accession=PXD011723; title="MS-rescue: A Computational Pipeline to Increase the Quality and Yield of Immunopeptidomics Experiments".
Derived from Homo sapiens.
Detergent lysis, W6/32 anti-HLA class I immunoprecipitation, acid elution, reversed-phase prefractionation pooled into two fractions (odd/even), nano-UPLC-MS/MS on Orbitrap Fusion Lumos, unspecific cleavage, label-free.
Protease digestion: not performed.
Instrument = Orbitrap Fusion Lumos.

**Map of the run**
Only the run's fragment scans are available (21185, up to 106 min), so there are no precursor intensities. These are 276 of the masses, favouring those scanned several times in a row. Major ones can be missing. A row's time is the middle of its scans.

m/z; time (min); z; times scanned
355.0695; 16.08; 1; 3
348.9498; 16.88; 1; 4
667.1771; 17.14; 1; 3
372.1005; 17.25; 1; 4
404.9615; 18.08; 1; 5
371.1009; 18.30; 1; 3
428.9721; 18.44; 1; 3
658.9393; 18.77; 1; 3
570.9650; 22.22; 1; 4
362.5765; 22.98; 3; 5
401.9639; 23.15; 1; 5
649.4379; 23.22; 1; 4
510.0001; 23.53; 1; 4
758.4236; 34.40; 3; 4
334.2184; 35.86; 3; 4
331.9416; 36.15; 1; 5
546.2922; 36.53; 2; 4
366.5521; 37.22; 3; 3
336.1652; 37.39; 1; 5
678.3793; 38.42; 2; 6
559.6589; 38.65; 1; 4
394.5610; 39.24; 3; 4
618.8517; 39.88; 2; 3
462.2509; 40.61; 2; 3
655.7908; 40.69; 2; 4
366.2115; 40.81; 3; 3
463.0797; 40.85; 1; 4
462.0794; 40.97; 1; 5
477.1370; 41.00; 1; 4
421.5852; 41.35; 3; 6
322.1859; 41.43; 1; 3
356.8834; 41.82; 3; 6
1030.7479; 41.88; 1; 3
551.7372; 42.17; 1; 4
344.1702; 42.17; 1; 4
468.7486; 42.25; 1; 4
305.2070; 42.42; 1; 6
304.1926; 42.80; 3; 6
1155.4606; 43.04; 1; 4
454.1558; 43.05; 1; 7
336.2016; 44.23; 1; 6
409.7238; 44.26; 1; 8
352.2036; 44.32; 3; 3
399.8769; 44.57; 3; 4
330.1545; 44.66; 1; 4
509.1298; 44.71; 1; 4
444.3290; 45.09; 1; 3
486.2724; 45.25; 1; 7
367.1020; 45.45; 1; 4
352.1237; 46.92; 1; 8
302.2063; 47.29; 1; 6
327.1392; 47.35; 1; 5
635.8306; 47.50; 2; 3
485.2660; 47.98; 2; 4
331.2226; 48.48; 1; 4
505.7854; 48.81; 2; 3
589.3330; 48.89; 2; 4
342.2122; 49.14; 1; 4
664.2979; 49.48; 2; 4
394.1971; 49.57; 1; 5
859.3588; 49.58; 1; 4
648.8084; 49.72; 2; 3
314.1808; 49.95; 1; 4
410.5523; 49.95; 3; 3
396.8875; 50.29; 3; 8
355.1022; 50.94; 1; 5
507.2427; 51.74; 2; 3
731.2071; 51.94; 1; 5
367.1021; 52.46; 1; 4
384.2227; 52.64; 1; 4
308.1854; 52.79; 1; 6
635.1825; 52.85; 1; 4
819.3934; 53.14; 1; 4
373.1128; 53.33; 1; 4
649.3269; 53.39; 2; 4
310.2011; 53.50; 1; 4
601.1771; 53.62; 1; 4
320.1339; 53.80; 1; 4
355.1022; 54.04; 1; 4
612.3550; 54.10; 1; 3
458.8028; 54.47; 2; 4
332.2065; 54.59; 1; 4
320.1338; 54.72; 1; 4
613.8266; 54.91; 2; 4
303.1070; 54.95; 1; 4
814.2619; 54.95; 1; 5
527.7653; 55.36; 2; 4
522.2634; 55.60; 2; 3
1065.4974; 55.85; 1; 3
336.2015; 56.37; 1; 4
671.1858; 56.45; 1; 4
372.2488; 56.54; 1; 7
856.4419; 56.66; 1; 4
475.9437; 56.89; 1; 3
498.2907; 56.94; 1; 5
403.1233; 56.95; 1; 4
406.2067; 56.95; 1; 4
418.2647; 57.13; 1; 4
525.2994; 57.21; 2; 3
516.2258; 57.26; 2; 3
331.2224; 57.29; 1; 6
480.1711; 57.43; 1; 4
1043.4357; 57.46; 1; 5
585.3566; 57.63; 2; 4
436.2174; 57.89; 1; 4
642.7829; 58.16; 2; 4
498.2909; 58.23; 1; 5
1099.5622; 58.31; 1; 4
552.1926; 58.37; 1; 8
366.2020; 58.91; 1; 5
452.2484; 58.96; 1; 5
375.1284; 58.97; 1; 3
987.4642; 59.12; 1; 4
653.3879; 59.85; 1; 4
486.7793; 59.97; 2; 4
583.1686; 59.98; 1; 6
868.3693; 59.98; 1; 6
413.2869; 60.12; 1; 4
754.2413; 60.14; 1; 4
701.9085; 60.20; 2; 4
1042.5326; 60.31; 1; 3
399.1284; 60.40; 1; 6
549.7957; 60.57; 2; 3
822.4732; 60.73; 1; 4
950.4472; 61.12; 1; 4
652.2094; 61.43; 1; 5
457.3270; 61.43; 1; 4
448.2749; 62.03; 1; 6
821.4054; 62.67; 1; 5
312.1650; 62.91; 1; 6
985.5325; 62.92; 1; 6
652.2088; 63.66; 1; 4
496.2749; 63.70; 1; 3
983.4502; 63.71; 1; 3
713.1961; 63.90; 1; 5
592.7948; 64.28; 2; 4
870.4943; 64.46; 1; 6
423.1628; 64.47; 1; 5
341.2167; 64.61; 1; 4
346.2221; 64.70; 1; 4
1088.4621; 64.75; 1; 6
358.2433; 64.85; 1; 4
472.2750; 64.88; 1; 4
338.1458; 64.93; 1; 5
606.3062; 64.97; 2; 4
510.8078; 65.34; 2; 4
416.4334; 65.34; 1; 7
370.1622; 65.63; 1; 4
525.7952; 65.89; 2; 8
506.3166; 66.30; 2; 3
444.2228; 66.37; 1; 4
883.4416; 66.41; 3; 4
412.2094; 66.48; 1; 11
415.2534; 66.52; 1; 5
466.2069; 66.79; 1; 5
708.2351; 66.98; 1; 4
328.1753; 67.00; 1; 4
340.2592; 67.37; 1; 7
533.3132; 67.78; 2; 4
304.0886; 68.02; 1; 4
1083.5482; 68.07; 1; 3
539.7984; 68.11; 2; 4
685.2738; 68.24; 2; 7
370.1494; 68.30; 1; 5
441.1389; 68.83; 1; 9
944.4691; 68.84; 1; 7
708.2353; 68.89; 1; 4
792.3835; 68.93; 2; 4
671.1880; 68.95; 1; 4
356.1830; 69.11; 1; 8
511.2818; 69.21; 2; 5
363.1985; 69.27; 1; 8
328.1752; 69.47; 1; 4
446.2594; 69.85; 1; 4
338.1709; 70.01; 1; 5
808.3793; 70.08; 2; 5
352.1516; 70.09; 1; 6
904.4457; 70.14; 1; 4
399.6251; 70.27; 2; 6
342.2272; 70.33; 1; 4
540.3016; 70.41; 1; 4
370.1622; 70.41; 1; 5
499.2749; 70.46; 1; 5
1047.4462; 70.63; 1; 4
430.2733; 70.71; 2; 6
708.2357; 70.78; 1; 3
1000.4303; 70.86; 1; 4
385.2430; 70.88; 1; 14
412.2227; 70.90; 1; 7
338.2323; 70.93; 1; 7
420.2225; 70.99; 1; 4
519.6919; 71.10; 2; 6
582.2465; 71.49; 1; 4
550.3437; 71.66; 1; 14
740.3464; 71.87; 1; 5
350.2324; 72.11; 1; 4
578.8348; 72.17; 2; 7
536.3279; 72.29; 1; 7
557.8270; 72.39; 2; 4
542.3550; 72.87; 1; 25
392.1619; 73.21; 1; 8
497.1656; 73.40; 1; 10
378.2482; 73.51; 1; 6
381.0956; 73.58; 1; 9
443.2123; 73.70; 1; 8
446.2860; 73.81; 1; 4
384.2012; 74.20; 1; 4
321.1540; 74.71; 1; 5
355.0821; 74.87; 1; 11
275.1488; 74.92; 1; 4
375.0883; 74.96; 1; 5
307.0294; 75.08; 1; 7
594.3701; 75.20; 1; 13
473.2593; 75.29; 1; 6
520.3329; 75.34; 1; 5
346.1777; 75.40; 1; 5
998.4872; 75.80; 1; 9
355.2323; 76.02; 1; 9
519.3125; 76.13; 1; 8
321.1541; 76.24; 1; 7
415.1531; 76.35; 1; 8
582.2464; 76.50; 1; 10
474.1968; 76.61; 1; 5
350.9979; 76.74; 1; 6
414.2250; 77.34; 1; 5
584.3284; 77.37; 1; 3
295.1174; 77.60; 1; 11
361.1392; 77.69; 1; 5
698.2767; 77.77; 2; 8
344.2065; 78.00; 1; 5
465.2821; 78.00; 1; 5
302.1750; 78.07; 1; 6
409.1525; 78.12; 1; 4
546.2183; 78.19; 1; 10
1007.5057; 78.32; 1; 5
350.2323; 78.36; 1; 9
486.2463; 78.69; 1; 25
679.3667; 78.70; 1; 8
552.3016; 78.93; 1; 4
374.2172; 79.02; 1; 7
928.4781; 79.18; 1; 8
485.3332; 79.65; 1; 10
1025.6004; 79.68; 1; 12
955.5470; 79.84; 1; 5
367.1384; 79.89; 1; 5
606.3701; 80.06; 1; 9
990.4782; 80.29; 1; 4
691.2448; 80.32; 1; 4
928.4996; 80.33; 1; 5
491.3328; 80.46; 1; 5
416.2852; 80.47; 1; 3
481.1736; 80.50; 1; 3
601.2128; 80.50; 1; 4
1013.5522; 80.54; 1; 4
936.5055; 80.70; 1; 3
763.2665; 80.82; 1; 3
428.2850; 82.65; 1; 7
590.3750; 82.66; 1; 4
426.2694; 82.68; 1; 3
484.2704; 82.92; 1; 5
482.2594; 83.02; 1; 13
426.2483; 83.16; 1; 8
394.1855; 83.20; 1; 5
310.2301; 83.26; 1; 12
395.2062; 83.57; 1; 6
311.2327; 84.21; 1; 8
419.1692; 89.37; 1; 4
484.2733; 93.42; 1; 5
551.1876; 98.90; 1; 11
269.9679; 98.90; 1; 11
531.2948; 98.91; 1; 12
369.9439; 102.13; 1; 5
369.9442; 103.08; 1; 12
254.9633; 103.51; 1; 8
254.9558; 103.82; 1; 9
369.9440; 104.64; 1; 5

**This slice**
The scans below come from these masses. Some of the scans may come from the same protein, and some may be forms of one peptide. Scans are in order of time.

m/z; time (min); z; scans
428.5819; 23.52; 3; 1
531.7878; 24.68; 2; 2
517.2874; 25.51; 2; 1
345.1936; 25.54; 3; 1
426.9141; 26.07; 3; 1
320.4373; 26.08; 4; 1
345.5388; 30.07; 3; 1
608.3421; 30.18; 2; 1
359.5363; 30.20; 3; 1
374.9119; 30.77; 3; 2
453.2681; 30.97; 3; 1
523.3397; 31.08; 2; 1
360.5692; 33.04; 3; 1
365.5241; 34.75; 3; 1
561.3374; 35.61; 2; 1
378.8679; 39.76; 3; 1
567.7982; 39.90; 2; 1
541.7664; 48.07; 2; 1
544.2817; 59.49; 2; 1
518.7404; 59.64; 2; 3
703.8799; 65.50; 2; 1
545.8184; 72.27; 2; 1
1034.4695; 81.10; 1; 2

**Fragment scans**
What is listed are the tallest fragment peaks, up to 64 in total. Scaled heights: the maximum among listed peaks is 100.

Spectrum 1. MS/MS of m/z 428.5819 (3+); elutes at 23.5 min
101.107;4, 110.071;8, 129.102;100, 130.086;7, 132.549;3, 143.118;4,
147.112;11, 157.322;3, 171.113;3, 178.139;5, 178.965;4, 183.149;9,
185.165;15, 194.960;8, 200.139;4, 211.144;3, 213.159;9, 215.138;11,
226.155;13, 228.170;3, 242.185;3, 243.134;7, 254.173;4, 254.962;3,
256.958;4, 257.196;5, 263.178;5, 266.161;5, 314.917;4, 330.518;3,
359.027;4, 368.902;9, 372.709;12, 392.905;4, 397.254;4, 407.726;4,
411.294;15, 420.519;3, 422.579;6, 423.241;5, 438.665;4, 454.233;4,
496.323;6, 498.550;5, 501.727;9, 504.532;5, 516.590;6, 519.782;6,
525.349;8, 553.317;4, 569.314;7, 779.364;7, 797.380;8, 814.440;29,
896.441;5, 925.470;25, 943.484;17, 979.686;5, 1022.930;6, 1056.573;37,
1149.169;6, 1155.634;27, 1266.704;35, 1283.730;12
Leading candidate: KVLESSDHKLK, 0.99
Source protein: C2 domain-containing protein 3 (C2CD3, Q4AC94)
Annotation: 101.107 = a1; 110.071 = imm H; 129.102 = y1-H2O; 130.086 = y1-NH3; 147.112 = y1; 211.144 = b2-NH3; 228.170 = b2; 242.185 = y2-H2O; 263.178 = y4++; 407.726 = y7++; 422.579 = precursor-H2O+++; 519.782 = y9-H2O++; 525.349 = y4; 569.314 = b10++; 814.440 = y7; 896.441 = b8; 925.470 = y8-H2O; 943.484 = y8; 1056.573 = y9; 1155.634 = y10; 1283.730 = precursor

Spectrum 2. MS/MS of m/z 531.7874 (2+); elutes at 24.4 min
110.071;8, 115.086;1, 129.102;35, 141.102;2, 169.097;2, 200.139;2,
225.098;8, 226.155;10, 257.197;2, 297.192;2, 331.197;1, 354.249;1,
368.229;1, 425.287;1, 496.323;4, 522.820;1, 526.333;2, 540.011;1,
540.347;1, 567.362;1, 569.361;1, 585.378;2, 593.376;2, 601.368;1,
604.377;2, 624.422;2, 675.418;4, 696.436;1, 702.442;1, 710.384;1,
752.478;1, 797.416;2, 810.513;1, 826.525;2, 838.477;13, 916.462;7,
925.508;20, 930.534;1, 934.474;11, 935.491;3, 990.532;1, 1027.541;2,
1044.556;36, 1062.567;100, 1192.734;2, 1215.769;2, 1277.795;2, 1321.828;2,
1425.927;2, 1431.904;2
Leading candidate: HSYATSIRK, 0.99
Source protein: Isocitrate dehydrogenase [NAD] subunit gamma, mitochondrial (IDH3G, P51553)
Annotation: 110.071 = imm H; 129.102 = y1-H2O; 225.098 = b2; 604.377 = y5; 675.418 = y6; 838.477 = y7; 916.462 = b8; 925.508 = y8; 1062.567 = precursor

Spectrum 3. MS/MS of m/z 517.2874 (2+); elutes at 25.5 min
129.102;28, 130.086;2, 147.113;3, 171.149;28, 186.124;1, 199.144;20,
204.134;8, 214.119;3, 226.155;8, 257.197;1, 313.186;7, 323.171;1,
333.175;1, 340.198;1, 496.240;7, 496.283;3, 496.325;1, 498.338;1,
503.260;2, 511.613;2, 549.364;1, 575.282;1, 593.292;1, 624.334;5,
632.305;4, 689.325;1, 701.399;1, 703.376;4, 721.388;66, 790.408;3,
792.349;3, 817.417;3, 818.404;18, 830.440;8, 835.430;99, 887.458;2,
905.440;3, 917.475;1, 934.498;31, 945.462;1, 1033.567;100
Leading candidate: VVNPKYEGK, 0.99
Source protein: Integrin beta-1 (ITGB1, P05556)
Annotation: 129.102 = y1-H2O; 130.086 = y1-NH3; 147.113 = y1; 171.149 = a2; 186.124 = y2-H2O; 199.144 = b2; 204.134 = y2; 214.119 = int VN; 226.155 = int PK; 313.186 = b3; 333.175 = y3; 340.198 = int NPK; 496.240 = y4; 503.260 = int NPKY; 575.282 = int PKYEG; 624.334 = y5; 701.399 = b6; 703.376 = y6-H2O; 721.388 = y6; 817.417 = y7-H2O; 818.404 = y7-NH3; 830.440 = b7; 835.430 = y7; 887.458 = b8; 917.475 = y8-NH3; 934.498 = y8; 1033.567 = precursor

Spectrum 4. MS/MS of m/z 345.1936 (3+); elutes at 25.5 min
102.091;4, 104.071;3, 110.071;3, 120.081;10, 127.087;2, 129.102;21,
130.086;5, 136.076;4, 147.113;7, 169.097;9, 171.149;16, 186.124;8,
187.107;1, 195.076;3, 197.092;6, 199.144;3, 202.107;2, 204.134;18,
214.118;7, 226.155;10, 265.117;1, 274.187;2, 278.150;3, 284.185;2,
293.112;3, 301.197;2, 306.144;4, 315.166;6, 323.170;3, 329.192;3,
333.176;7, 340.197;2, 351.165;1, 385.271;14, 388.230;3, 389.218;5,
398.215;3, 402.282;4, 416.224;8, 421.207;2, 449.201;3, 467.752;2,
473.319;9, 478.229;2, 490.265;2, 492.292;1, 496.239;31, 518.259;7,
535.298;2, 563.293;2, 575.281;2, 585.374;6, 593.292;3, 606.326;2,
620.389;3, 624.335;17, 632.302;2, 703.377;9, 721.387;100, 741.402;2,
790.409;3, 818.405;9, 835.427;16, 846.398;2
The same neutral mass as scan 3, in a different charge state and at about the same time. The peaks in common include scan 3's b2, y1, y2, y3, y4, y5, y6 and y7.
Leading candidate: VVNPKYEGK, 0.99
Source protein: Integrin beta-1 (ITGB1, P05556)
Annotation: 129.102 = y1-H2O; 130.086 = y1-NH3; 136.076 = imm Y; 147.113 = y1; 171.149 = a2; 186.124 = y2-H2O; 187.107 = y2-NH3; 199.144 = b2; 204.134 = y2; 214.118 = int VN; 226.155 = int PK; 265.117 = int YE-CO; 293.112 = int YE; 315.166 = y3-H2O; 333.176 = y3; 340.197 = int NPK; 389.218 = int PKY; 421.207 = int KYE; 467.752 = y8++; 478.229 = y4-H2O; 496.239 = y4; 518.259 = int PKYE; 575.281 = int PKYEG; 606.326 = y5-H2O; 624.335 = y5; 703.377 = y6-H2O; 721.387 = y6; 818.405 = y7-NH3; 835.427 = y7

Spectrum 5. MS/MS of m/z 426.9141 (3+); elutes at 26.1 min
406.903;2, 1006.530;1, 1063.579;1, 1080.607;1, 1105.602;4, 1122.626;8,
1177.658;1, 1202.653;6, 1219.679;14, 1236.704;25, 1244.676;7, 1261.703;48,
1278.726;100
Leading candidate: RVFRGRFQGR, 0.60
Source protein: EKC/KEOPS complex subunit TP53RK (TP53RK, Q96S44), if the peptide is right
Annotation: 1006.530 = y8-NH3; 1105.602 = y9-NH3; 1122.626 = y9; 1278.726 = precursor

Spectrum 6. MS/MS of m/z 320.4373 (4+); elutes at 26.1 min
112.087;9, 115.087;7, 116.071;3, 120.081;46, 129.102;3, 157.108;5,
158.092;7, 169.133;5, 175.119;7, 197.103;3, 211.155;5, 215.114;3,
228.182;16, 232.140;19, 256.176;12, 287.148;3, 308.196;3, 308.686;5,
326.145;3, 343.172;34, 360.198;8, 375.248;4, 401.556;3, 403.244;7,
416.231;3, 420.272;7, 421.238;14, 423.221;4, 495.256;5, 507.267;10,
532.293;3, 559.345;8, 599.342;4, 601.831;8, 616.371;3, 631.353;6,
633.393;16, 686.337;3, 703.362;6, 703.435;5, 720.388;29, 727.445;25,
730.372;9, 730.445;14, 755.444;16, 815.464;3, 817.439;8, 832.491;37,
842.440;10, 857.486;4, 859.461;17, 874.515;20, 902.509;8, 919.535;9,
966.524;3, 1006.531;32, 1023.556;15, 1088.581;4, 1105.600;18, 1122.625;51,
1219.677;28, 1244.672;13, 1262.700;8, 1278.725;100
Leading candidate: RVFRGRFQGR, 0.99
Source protein: EKC/KEOPS complex subunit TP53RK (TP53RK, Q96S44)
Annotation: 112.087 = imm R-NH3; 120.081 = b2-NH3++; 157.108 = y1-H2O; 158.092 = y1-NH3; 175.119 = y1; 215.114 = y2-NH3; 228.182 = a2; 232.140 = y2; 256.176 = b2; 308.686 = b5++; 343.172 = y3-NH3; 360.198 = y3; 375.248 = a3; 403.244 = b3; 507.267 = y4; 559.345 = b4; 599.342 = b5-NH3; 616.371 = b5; 703.362 = y6-NH3; 720.388 = y6; 755.444 = b6-NH3; 859.461 = y7-NH3; 902.509 = b7-NH3; 919.535 = b7; 1006.531 = y8-NH3; 1023.556 = y8; 1105.600 = y9-NH3; 1122.625 = y9; 1278.725 = precursor

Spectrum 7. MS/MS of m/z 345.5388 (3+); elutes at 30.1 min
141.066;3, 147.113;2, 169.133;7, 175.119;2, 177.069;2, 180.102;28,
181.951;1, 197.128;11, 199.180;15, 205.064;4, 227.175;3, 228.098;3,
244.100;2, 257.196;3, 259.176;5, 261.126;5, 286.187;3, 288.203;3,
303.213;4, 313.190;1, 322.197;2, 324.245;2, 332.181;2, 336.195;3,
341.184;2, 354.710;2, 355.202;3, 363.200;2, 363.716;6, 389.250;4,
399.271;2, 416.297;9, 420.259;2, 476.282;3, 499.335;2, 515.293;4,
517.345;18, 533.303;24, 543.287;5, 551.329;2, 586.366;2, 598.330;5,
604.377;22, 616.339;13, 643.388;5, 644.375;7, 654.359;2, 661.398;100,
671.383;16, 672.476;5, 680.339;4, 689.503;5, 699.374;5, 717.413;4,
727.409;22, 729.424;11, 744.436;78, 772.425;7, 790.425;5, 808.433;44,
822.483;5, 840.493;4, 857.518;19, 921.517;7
Leading candidate: ILM(+15.99)GSTLRK, 0.99
Source protein: cAMP-dependent protein kinase type I-beta regulatory subunit (PRKAR1B, P31321) (or a close relative)
Annotation: 147.113 = y1; 177.069 = int M(+15.99)G-CO; 199.180 = a2; 205.064 = int M(+15.99)G; 227.175 = b2; 259.176 = y4++; 261.126 = int LM(+15.99); 286.187 = y2-NH3; 303.213 = y2; 322.197 = y6-H2O++; 399.271 = y3-NH3; 416.297 = y3; 499.335 = y4-H2O; 517.345 = y4; 586.366 = y5-H2O; 604.377 = y5; 643.388 = y6-H2O; 644.375 = y6-NH3; 661.398 = y6; 744.436 = y7-CH4SO; 790.425 = y7-H2O; 808.433 = y7; 857.518 = y8-CH4SO; 921.517 = y8

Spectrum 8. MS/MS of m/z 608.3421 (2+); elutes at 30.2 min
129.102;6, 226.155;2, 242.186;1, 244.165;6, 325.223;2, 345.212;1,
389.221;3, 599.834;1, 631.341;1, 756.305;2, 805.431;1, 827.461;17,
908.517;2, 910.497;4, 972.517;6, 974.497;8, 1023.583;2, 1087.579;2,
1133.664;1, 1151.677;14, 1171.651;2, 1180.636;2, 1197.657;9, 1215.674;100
Leading candidate: KLM(+15.99)PVSAQTPK, 0.99
Source protein: M-phase phosphoprotein 8 (MPHOSPH8, Q99549)
Annotation: 129.102 = y1-H2O; 226.155 = y2-H2O; 242.186 = b2; 244.165 = y2; 325.223 = b3-CH4SO; 345.212 = y3; 389.221 = b3; 631.341 = y6; 827.461 = y8; 908.517 = b9-CH4SO; 910.497 = y9-CH4SO; 972.517 = b9; 974.497 = y9; 1023.583 = y10-CH4SO; 1087.579 = y10; 1215.674 = precursor

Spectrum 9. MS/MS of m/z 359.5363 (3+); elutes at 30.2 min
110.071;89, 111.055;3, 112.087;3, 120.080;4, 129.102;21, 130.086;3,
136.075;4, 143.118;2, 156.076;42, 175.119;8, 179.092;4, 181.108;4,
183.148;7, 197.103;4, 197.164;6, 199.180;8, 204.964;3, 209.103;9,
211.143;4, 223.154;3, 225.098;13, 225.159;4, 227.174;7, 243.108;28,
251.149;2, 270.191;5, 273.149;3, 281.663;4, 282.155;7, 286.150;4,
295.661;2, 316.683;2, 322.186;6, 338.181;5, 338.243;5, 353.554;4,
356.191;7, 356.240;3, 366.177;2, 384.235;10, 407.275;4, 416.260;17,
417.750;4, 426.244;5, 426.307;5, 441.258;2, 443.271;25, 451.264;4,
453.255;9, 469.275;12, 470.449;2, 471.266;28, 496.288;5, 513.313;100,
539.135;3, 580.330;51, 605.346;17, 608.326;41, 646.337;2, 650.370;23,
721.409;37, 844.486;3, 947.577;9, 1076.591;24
Leading candidate: RLNSHLLSH, 0.99
Source protein: Zinc finger protein 496 (ZNF496, Q96IT1)
Annotation: 110.071 = imm H; 112.087 = imm R-NH3; 156.076 = y1; 199.180 = int LL-CO; 223.154 = int HL-CO; 225.098 = y2-H2O; 227.174 = int LL; 243.108 = y2; 251.149 = int HL; 270.191 = b2; 295.661 = b5-H2O++; 338.181 = y3-H2O; 356.191 = y3; 356.240 = a3; 384.235 = b3; 417.750 = b7++; 443.271 = a4; 451.264 = y4-H2O; 453.255 = b4-H2O; 469.275 = y4; 471.266 = b4; 580.330 = a5; 608.326 = b5; 721.409 = b6; 1076.591 = precursor

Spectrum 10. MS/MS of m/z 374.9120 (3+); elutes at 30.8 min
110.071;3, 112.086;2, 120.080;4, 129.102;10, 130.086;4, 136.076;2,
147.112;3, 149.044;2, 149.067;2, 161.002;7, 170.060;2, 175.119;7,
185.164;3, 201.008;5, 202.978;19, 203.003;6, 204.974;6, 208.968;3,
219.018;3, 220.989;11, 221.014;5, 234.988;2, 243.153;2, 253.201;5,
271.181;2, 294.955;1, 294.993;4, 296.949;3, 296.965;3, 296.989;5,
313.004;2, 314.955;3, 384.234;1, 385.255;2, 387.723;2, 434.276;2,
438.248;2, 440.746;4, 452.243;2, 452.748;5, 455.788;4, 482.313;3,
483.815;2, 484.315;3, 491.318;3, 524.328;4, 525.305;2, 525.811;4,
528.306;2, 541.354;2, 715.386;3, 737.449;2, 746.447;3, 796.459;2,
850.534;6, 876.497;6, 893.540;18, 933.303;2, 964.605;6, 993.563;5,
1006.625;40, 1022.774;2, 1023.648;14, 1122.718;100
Leading candidate: VLNRVPLRR, 0.90
Source protein: Large ribosomal subunit protein eL6 (RPL6, Q02878)
Annotation: 112.086 = imm R-NH3; 175.119 = y1; 185.164 = a2; 271.181 = y4++; 384.234 = int LNR; 455.788 = y7++; 524.328 = y4-NH3; 541.354 = y4; 893.540 = y7-NH3; 1006.625 = y8-NH3; 1023.648 = y8; 1122.718 = precursor

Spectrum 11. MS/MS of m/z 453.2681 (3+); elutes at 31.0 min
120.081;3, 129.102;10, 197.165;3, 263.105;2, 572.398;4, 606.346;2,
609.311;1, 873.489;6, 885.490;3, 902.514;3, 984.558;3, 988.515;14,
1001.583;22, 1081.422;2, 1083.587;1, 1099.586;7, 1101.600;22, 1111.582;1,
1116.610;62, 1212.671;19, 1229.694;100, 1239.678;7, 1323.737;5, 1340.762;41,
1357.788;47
Leading candidate: KLDVSNELRRK, 0.99
Source protein: Retinoblastoma-like protein 1 (RBL1, P28749)
Annotation: 129.102 = y1-H2O; 572.398 = y4; 606.346 = b10++; 885.490 = y7-NH3; 902.514 = y7; 984.558 = y8-NH3; 1001.583 = y8; 1099.586 = y9-NH3; 1116.610 = y9; 1212.671 = y10-NH3; 1229.694 = y10; 1357.788 = precursor

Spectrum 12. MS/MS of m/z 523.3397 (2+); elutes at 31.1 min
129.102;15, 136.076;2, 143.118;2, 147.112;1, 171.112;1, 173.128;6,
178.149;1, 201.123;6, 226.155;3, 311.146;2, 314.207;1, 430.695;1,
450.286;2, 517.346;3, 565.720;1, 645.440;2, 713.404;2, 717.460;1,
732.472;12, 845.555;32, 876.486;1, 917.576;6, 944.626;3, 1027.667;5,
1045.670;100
Leading candidate: TVLSKLTRK, 0.95
Source protein: Mid1-interacting protein 1 (MID1IP1, Q9NPA3)
Annotation: 129.102 = y1-H2O; 147.112 = y1; 173.128 = a2; 201.123 = b2; 314.207 = b3; 450.286 = b8++; 517.346 = y4; 645.440 = y5; 732.472 = y6; 845.555 = y7; 944.626 = y8; 1045.670 = precursor

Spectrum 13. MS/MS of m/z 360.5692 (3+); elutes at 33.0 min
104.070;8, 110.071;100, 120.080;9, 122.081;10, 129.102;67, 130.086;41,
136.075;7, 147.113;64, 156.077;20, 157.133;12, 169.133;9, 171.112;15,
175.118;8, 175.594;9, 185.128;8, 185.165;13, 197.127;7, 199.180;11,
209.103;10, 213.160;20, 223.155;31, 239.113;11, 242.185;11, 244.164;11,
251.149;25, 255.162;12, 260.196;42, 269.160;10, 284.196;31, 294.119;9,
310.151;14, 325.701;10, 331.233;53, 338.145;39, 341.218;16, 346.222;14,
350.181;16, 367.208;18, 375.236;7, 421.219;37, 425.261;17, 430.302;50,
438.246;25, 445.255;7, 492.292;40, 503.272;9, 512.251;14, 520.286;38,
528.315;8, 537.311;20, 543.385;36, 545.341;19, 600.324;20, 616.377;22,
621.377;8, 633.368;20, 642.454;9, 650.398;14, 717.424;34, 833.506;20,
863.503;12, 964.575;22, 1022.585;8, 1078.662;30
Leading candidate: KTHAVLVALK, 0.99
Source protein: Proteasome subunit alpha type-1 (PSMA1, P25786)
Annotation: 110.071 = imm H; 129.102 = y1-H2O; 130.086 = y1-NH3; 147.113 = y1; 157.133 = int AL-CO; 171.112 = int AV; 175.594 = b3-NH3++; 185.128 = int AL; 185.165 = int VL-CO; 209.103 = int HA; 213.160 = int VL; 239.113 = int TH; 242.185 = y2-H2O; 260.196 = y2; 269.160 = b5++; 284.196 = int AVL; 310.151 = int THA; 325.701 = b6++; 331.233 = y3; 350.181 = b3-NH3; 367.208 = b3; 375.236 = b7++; 421.219 = b4-NH3; 430.302 = y4; 438.246 = b4; 520.286 = b5-NH3; 537.311 = b5; 543.385 = y5; 633.368 = b6-NH3; 642.454 = y6; 650.398 = b6

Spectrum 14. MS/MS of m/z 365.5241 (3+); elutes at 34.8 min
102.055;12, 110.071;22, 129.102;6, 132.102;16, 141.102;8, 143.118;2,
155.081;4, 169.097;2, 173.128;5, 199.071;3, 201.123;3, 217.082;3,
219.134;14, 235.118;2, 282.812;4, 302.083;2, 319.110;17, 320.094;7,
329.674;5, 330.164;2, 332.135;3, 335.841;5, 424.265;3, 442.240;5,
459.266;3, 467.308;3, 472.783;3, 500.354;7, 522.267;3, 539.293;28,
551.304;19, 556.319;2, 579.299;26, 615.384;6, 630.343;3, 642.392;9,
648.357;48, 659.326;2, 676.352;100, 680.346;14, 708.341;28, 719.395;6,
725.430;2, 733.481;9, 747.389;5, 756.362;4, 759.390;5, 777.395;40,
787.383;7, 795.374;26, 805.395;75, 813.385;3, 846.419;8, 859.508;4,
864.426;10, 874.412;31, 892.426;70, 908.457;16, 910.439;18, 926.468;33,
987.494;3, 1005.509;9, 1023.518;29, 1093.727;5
Leading candidate: APGIRDHESL, 0.99
Source protein: Hepatoma-derived growth factor (HDGF, P51858)
Annotation: 102.055 = imm E; 110.071 = imm H; 132.102 = y1; 141.102 = a2; 169.097 = b2; 201.123 = y2-H2O; 219.134 = y2; 330.164 = y3-H2O; 719.395 = a7; 747.389 = b7; 756.362 = y6; 908.457 = y8-H2O; 926.468 = y8; 1005.509 = y9-H2O; 1023.518 = y9

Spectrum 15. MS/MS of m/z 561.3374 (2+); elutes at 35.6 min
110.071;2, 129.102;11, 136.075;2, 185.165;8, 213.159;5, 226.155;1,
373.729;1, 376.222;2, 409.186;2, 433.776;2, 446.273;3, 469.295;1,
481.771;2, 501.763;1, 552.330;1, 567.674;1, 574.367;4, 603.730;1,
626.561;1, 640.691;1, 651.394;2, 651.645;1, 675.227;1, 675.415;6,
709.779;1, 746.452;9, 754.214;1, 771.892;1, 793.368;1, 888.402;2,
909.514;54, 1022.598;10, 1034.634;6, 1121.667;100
Leading candidate: VIYATKGITR, 0.99
Source protein: DNA-directed RNA polymerase I subunit RPA1 (POLR1A, O95602)
Annotation: 136.075 = imm Y; 185.165 = a2; 213.159 = b2; 373.729 = y7++; 376.222 = b3; 446.273 = y4; 552.330 = precursor-H2O++; 574.367 = y5; 675.415 = y6; 746.452 = y7; 909.514 = y8; 1022.598 = y9; 1121.667 = precursor

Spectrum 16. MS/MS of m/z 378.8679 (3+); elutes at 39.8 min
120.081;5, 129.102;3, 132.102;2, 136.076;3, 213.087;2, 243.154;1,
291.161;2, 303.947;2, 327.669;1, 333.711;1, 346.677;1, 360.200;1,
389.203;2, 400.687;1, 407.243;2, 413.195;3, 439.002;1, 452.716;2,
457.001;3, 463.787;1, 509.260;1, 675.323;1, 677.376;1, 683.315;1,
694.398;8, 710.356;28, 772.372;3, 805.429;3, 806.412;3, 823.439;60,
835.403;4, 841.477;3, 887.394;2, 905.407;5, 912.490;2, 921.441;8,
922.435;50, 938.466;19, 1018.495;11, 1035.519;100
Leading candidate: VPDERRYSL, 0.99
Source protein: ER degradation-enhancing alpha-mannosidase-like protein 1 (EDEM1, Q92611)
Annotation: 132.102 = y1; 136.076 = imm Y; 213.087 = int PD; 509.260 = y8-H2O++; 677.376 = y5-NH3; 694.398 = y5; 805.429 = y6-H2O; 806.412 = y6-NH3; 823.439 = y6; 921.441 = y7-NH3; 938.466 = y7; 1018.495 = y8-NH3; 1035.519 = y8

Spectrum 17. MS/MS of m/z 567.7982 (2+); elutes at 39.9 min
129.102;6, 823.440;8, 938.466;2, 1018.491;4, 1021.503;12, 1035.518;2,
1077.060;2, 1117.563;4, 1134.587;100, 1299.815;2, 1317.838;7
Same neutral mass as scan 16, at another charge and at about the same time. Recurring here: scan 16's y6, y7 and y8.
Leading candidate: VPDERRYSL, 0.90
Source protein: ER degradation-enhancing alpha-mannosidase-like protein 1 (EDEM1, Q92611)
Annotation: 823.440 = y6; 938.466 = y7; 1018.491 = y8-NH3; 1035.518 = y8; 1134.587 = precursor

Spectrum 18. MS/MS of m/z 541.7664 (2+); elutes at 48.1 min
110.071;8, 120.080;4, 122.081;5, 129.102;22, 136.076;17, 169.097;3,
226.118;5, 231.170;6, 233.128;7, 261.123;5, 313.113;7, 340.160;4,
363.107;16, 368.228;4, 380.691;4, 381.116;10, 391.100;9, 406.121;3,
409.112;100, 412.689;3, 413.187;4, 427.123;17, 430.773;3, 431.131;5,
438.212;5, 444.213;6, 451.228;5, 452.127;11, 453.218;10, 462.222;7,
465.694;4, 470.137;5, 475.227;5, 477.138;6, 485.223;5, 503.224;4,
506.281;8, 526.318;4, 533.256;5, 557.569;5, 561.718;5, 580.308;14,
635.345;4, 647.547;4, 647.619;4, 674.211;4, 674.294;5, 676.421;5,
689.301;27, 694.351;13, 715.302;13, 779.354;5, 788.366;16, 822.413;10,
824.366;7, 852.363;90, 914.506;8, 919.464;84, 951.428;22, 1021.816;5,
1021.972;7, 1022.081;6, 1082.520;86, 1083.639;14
Leading candidate: YPQNPDHVL, 0.99
Source protein: Signal transducer and activator of transcription 5A (STAT5A, P42229)
Annotation: 110.071 = imm H; 136.076 = imm Y; 231.170 = y2; 233.128 = a2; 261.123 = b2; 340.160 = int PQN; 368.228 = y3; 451.228 = y8-H2O++; 475.227 = a4; 503.224 = b4; 533.256 = precursor-NH3++; 580.308 = y5; 689.301 = int PQNPDH; 694.351 = y6; 715.302 = b6; 822.413 = y7; 824.366 = a7; 852.363 = b7; 919.464 = y8; 951.428 = b8; 1082.520 = precursor

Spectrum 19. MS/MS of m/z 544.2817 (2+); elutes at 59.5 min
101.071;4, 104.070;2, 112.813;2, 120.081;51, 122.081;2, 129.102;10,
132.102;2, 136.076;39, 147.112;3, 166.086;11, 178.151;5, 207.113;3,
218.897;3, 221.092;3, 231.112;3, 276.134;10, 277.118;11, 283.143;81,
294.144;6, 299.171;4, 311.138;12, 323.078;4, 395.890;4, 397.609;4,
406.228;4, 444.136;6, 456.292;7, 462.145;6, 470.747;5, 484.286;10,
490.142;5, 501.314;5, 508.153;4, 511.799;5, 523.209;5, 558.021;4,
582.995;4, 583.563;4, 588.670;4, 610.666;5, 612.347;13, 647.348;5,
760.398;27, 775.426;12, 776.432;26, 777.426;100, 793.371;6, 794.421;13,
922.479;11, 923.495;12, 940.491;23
Leading candidate: FYGKQGIQF, 0.80
Source protein: Methylmalonate-semialdehyde/malonate-semialdehyde dehydrogenase [acylating], mitochondrial (ALDH6A1, Q02252), if the peptide is right
Annotation: 101.071 = imm Q; 120.081 = imm F; 136.076 = imm Y; 166.086 = y1; 221.092 = int YG; 276.134 = y2-H2O; 277.118 = y2-NH3; 283.143 = a2; 294.144 = y2; 299.171 = int QGI; 311.138 = b2; 470.747 = y8++; 760.398 = y7-NH3; 777.426 = y7; 794.421 = b7; 922.479 = b8; 940.491 = y8

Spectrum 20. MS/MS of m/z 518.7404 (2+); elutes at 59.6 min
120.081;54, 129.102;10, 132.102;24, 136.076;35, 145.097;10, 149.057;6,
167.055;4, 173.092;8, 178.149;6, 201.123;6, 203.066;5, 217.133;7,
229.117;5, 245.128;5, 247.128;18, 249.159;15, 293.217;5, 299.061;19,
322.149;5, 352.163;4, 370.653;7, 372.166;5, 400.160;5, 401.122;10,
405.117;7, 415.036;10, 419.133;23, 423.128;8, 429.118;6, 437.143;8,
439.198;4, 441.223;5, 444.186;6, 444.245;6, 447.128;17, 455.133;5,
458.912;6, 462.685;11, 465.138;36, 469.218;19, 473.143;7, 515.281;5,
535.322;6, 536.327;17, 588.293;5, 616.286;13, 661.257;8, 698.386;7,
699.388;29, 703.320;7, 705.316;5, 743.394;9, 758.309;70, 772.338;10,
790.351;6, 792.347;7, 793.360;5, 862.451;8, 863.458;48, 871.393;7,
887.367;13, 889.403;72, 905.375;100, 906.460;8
Leading candidate: FPSHFSSDL, 0.99
Source protein: cAMP-dependent protein kinase catalytic subunit alpha (PRKACA, P17612) (or a close relative)
Annotation: 120.081 = imm F; 132.102 = y1; 203.066 = int SD; 217.133 = a2; 229.117 = y2-H2O; 245.128 = b2; 247.128 = y2; 322.149 = int PSH; 352.163 = b6++; 372.166 = int SHF; 441.223 = a4; 444.186 = b8-H2O++; 469.218 = b4; 588.293 = a5; 616.286 = b5; 703.320 = b6; 705.316 = y6; 772.338 = b7-H2O; 790.351 = b7; 792.347 = y7; 871.393 = y8-H2O; 887.367 = b8-H2O; 889.403 = y8; 905.375 = b8

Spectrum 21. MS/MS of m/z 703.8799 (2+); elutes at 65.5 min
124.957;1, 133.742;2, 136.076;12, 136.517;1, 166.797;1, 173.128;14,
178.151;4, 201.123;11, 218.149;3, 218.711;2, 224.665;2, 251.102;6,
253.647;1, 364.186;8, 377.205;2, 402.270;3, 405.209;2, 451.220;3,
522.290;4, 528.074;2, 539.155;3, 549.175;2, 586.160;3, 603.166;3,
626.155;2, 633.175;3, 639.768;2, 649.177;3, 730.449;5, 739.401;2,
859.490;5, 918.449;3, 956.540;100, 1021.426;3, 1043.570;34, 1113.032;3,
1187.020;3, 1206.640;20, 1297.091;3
Leading candidate: SLYSPESIQAIAK, 0.99
Source protein: D-beta-hydroxybutyrate dehydrogenase, mitochondrial (BDH1, Q02338)
Annotation: 136.076 = imm Y; 173.128 = a2; 201.123 = b2; 218.149 = y2; 251.102 = int YS; 364.186 = b3; 402.270 = y4; 451.220 = b4; 522.290 = y10++; 730.449 = y7; 859.490 = y8; 956.540 = y9; 1043.570 = y10; 1206.640 = y11

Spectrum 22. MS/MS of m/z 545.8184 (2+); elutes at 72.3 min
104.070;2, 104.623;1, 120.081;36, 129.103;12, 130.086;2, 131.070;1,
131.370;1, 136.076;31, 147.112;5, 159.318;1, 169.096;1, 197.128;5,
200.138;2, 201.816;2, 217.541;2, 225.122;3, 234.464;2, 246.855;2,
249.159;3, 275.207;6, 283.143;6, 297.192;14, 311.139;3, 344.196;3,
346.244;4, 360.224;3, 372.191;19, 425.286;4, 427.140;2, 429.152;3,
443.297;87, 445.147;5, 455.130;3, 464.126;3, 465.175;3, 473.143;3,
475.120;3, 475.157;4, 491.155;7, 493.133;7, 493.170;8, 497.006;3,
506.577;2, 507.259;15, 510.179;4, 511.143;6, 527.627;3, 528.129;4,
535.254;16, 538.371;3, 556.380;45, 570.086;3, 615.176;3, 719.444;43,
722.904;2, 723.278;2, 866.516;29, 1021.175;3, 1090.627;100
Leading candidate: (-17.03)-QLFYLPAKK, 0.99
Source protein: Mortality factor 4-like protein 1 (MORF4L1, Q9UBU8)
Annotation: 120.081 = imm F; 129.103 = y1-H2O; 130.086 = y1-NH3; 136.076 = imm Y; 147.112 = y1; 169.096 = int PA; 197.128 = a2; 200.138 = int AK; 225.122 = b2; 275.207 = y2; 283.143 = int FY-CO; 297.192 = int PAK; 311.139 = int FY; 344.196 = a3; 346.244 = y3; 360.224 = y6++; 372.191 = b3; 425.286 = y4-H2O; 443.297 = y4; 507.259 = a4; 535.254 = b4; 556.380 = y5; 719.444 = y6; 866.516 = y7; 1090.627 = precursor

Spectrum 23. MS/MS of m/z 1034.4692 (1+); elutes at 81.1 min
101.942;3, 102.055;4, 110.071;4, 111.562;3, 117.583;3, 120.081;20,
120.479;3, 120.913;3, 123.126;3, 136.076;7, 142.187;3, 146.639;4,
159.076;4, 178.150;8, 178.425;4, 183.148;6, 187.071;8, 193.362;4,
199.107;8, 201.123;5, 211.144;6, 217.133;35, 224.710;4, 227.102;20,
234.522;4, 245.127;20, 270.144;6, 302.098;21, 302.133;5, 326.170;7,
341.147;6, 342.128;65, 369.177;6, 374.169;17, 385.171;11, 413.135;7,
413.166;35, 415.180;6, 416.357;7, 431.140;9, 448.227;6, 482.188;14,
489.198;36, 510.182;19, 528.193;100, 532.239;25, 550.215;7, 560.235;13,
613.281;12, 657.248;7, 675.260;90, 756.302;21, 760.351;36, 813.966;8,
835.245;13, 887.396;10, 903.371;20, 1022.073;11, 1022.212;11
Leading candidate: FPEDADIDL, 0.99
Source protein: Peptidyl-prolyl cis-trans isomerase D (PPID, Q08752)
Annotation: 102.055 = imm E; 120.081 = imm F; 217.133 = a2; 245.127 = b2; 302.098 = int DAD; 342.128 = int PED; 374.169 = b3; 413.166 = int PEDA; 415.180 = int DADI; 431.140 = int EDAD; 489.198 = b4; 528.193 = int PEDAD; 532.239 = a5; 560.235 = b5; 657.248 = b6-H2O; 675.260 = b6; 887.396 = y8; 903.371 = b8

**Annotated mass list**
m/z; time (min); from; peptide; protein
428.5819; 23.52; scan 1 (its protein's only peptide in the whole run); KVLESSDHKLK; C2CD3 (rests on one peptide)
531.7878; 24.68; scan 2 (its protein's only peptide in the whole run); HSYATSIRK; IDH3G (rests on one peptide)
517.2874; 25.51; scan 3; VVNPKYEGK; ITGB1
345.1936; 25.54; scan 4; VVNPKYEGK; ITGB1
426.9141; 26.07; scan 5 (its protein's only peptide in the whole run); RVFRGRFQGR (uncertain); TP53RK, if the peptide is right (rests on one peptide)
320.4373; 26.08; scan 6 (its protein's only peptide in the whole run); RVFRGRFQGR; TP53RK (rests on one peptide)
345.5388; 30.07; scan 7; ILM(+15.99)GSTLRK; PRKAR1B (or a close relative)
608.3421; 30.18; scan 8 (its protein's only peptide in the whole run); KLM(+15.99)PVSAQTPK; MPHOSPH8 (rests on one peptide)
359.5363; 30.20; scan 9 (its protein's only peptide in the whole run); RLNSHLLSH; ZNF496 (rests on one peptide)
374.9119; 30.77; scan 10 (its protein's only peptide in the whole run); VLNRVPLRR; RPL6 (rests on one peptide)
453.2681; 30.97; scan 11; KLDVSNELRRK; RBL1
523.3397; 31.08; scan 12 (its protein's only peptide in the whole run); TVLSKLTRK; MID1IP1 (rests on one peptide)
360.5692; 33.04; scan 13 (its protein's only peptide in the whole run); KTHAVLVALK; PSMA1 (rests on one peptide)
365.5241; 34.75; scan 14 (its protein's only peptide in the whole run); APGIRDHESL; HDGF (rests on one peptide)
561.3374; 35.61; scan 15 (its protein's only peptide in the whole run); VIYATKGITR; POLR1A (rests on one peptide)
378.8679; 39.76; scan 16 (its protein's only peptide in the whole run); VPDERRYSL; EDEM1 (rests on one peptide)
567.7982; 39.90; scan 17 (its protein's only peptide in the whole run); VPDERRYSL; EDEM1 (rests on one peptide)
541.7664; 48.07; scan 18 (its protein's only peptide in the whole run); YPQNPDHVL; STAT5A (rests on one peptide)
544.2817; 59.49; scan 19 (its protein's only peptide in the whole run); FYGKQGIQF (uncertain); ALDH6A1, if the peptide is right (rests on one peptide)
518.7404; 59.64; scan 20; FPSHFSSDL; PRKACA (or a close relative)
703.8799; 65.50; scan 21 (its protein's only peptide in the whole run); SLYSPESIQAIAK; BDH1 (rests on one peptide)
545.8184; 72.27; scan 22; (-17.03)-QLFYLPAKK; MORF4L1
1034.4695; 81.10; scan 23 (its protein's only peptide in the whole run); FPEDADIDL; PPID (rests on one peptide)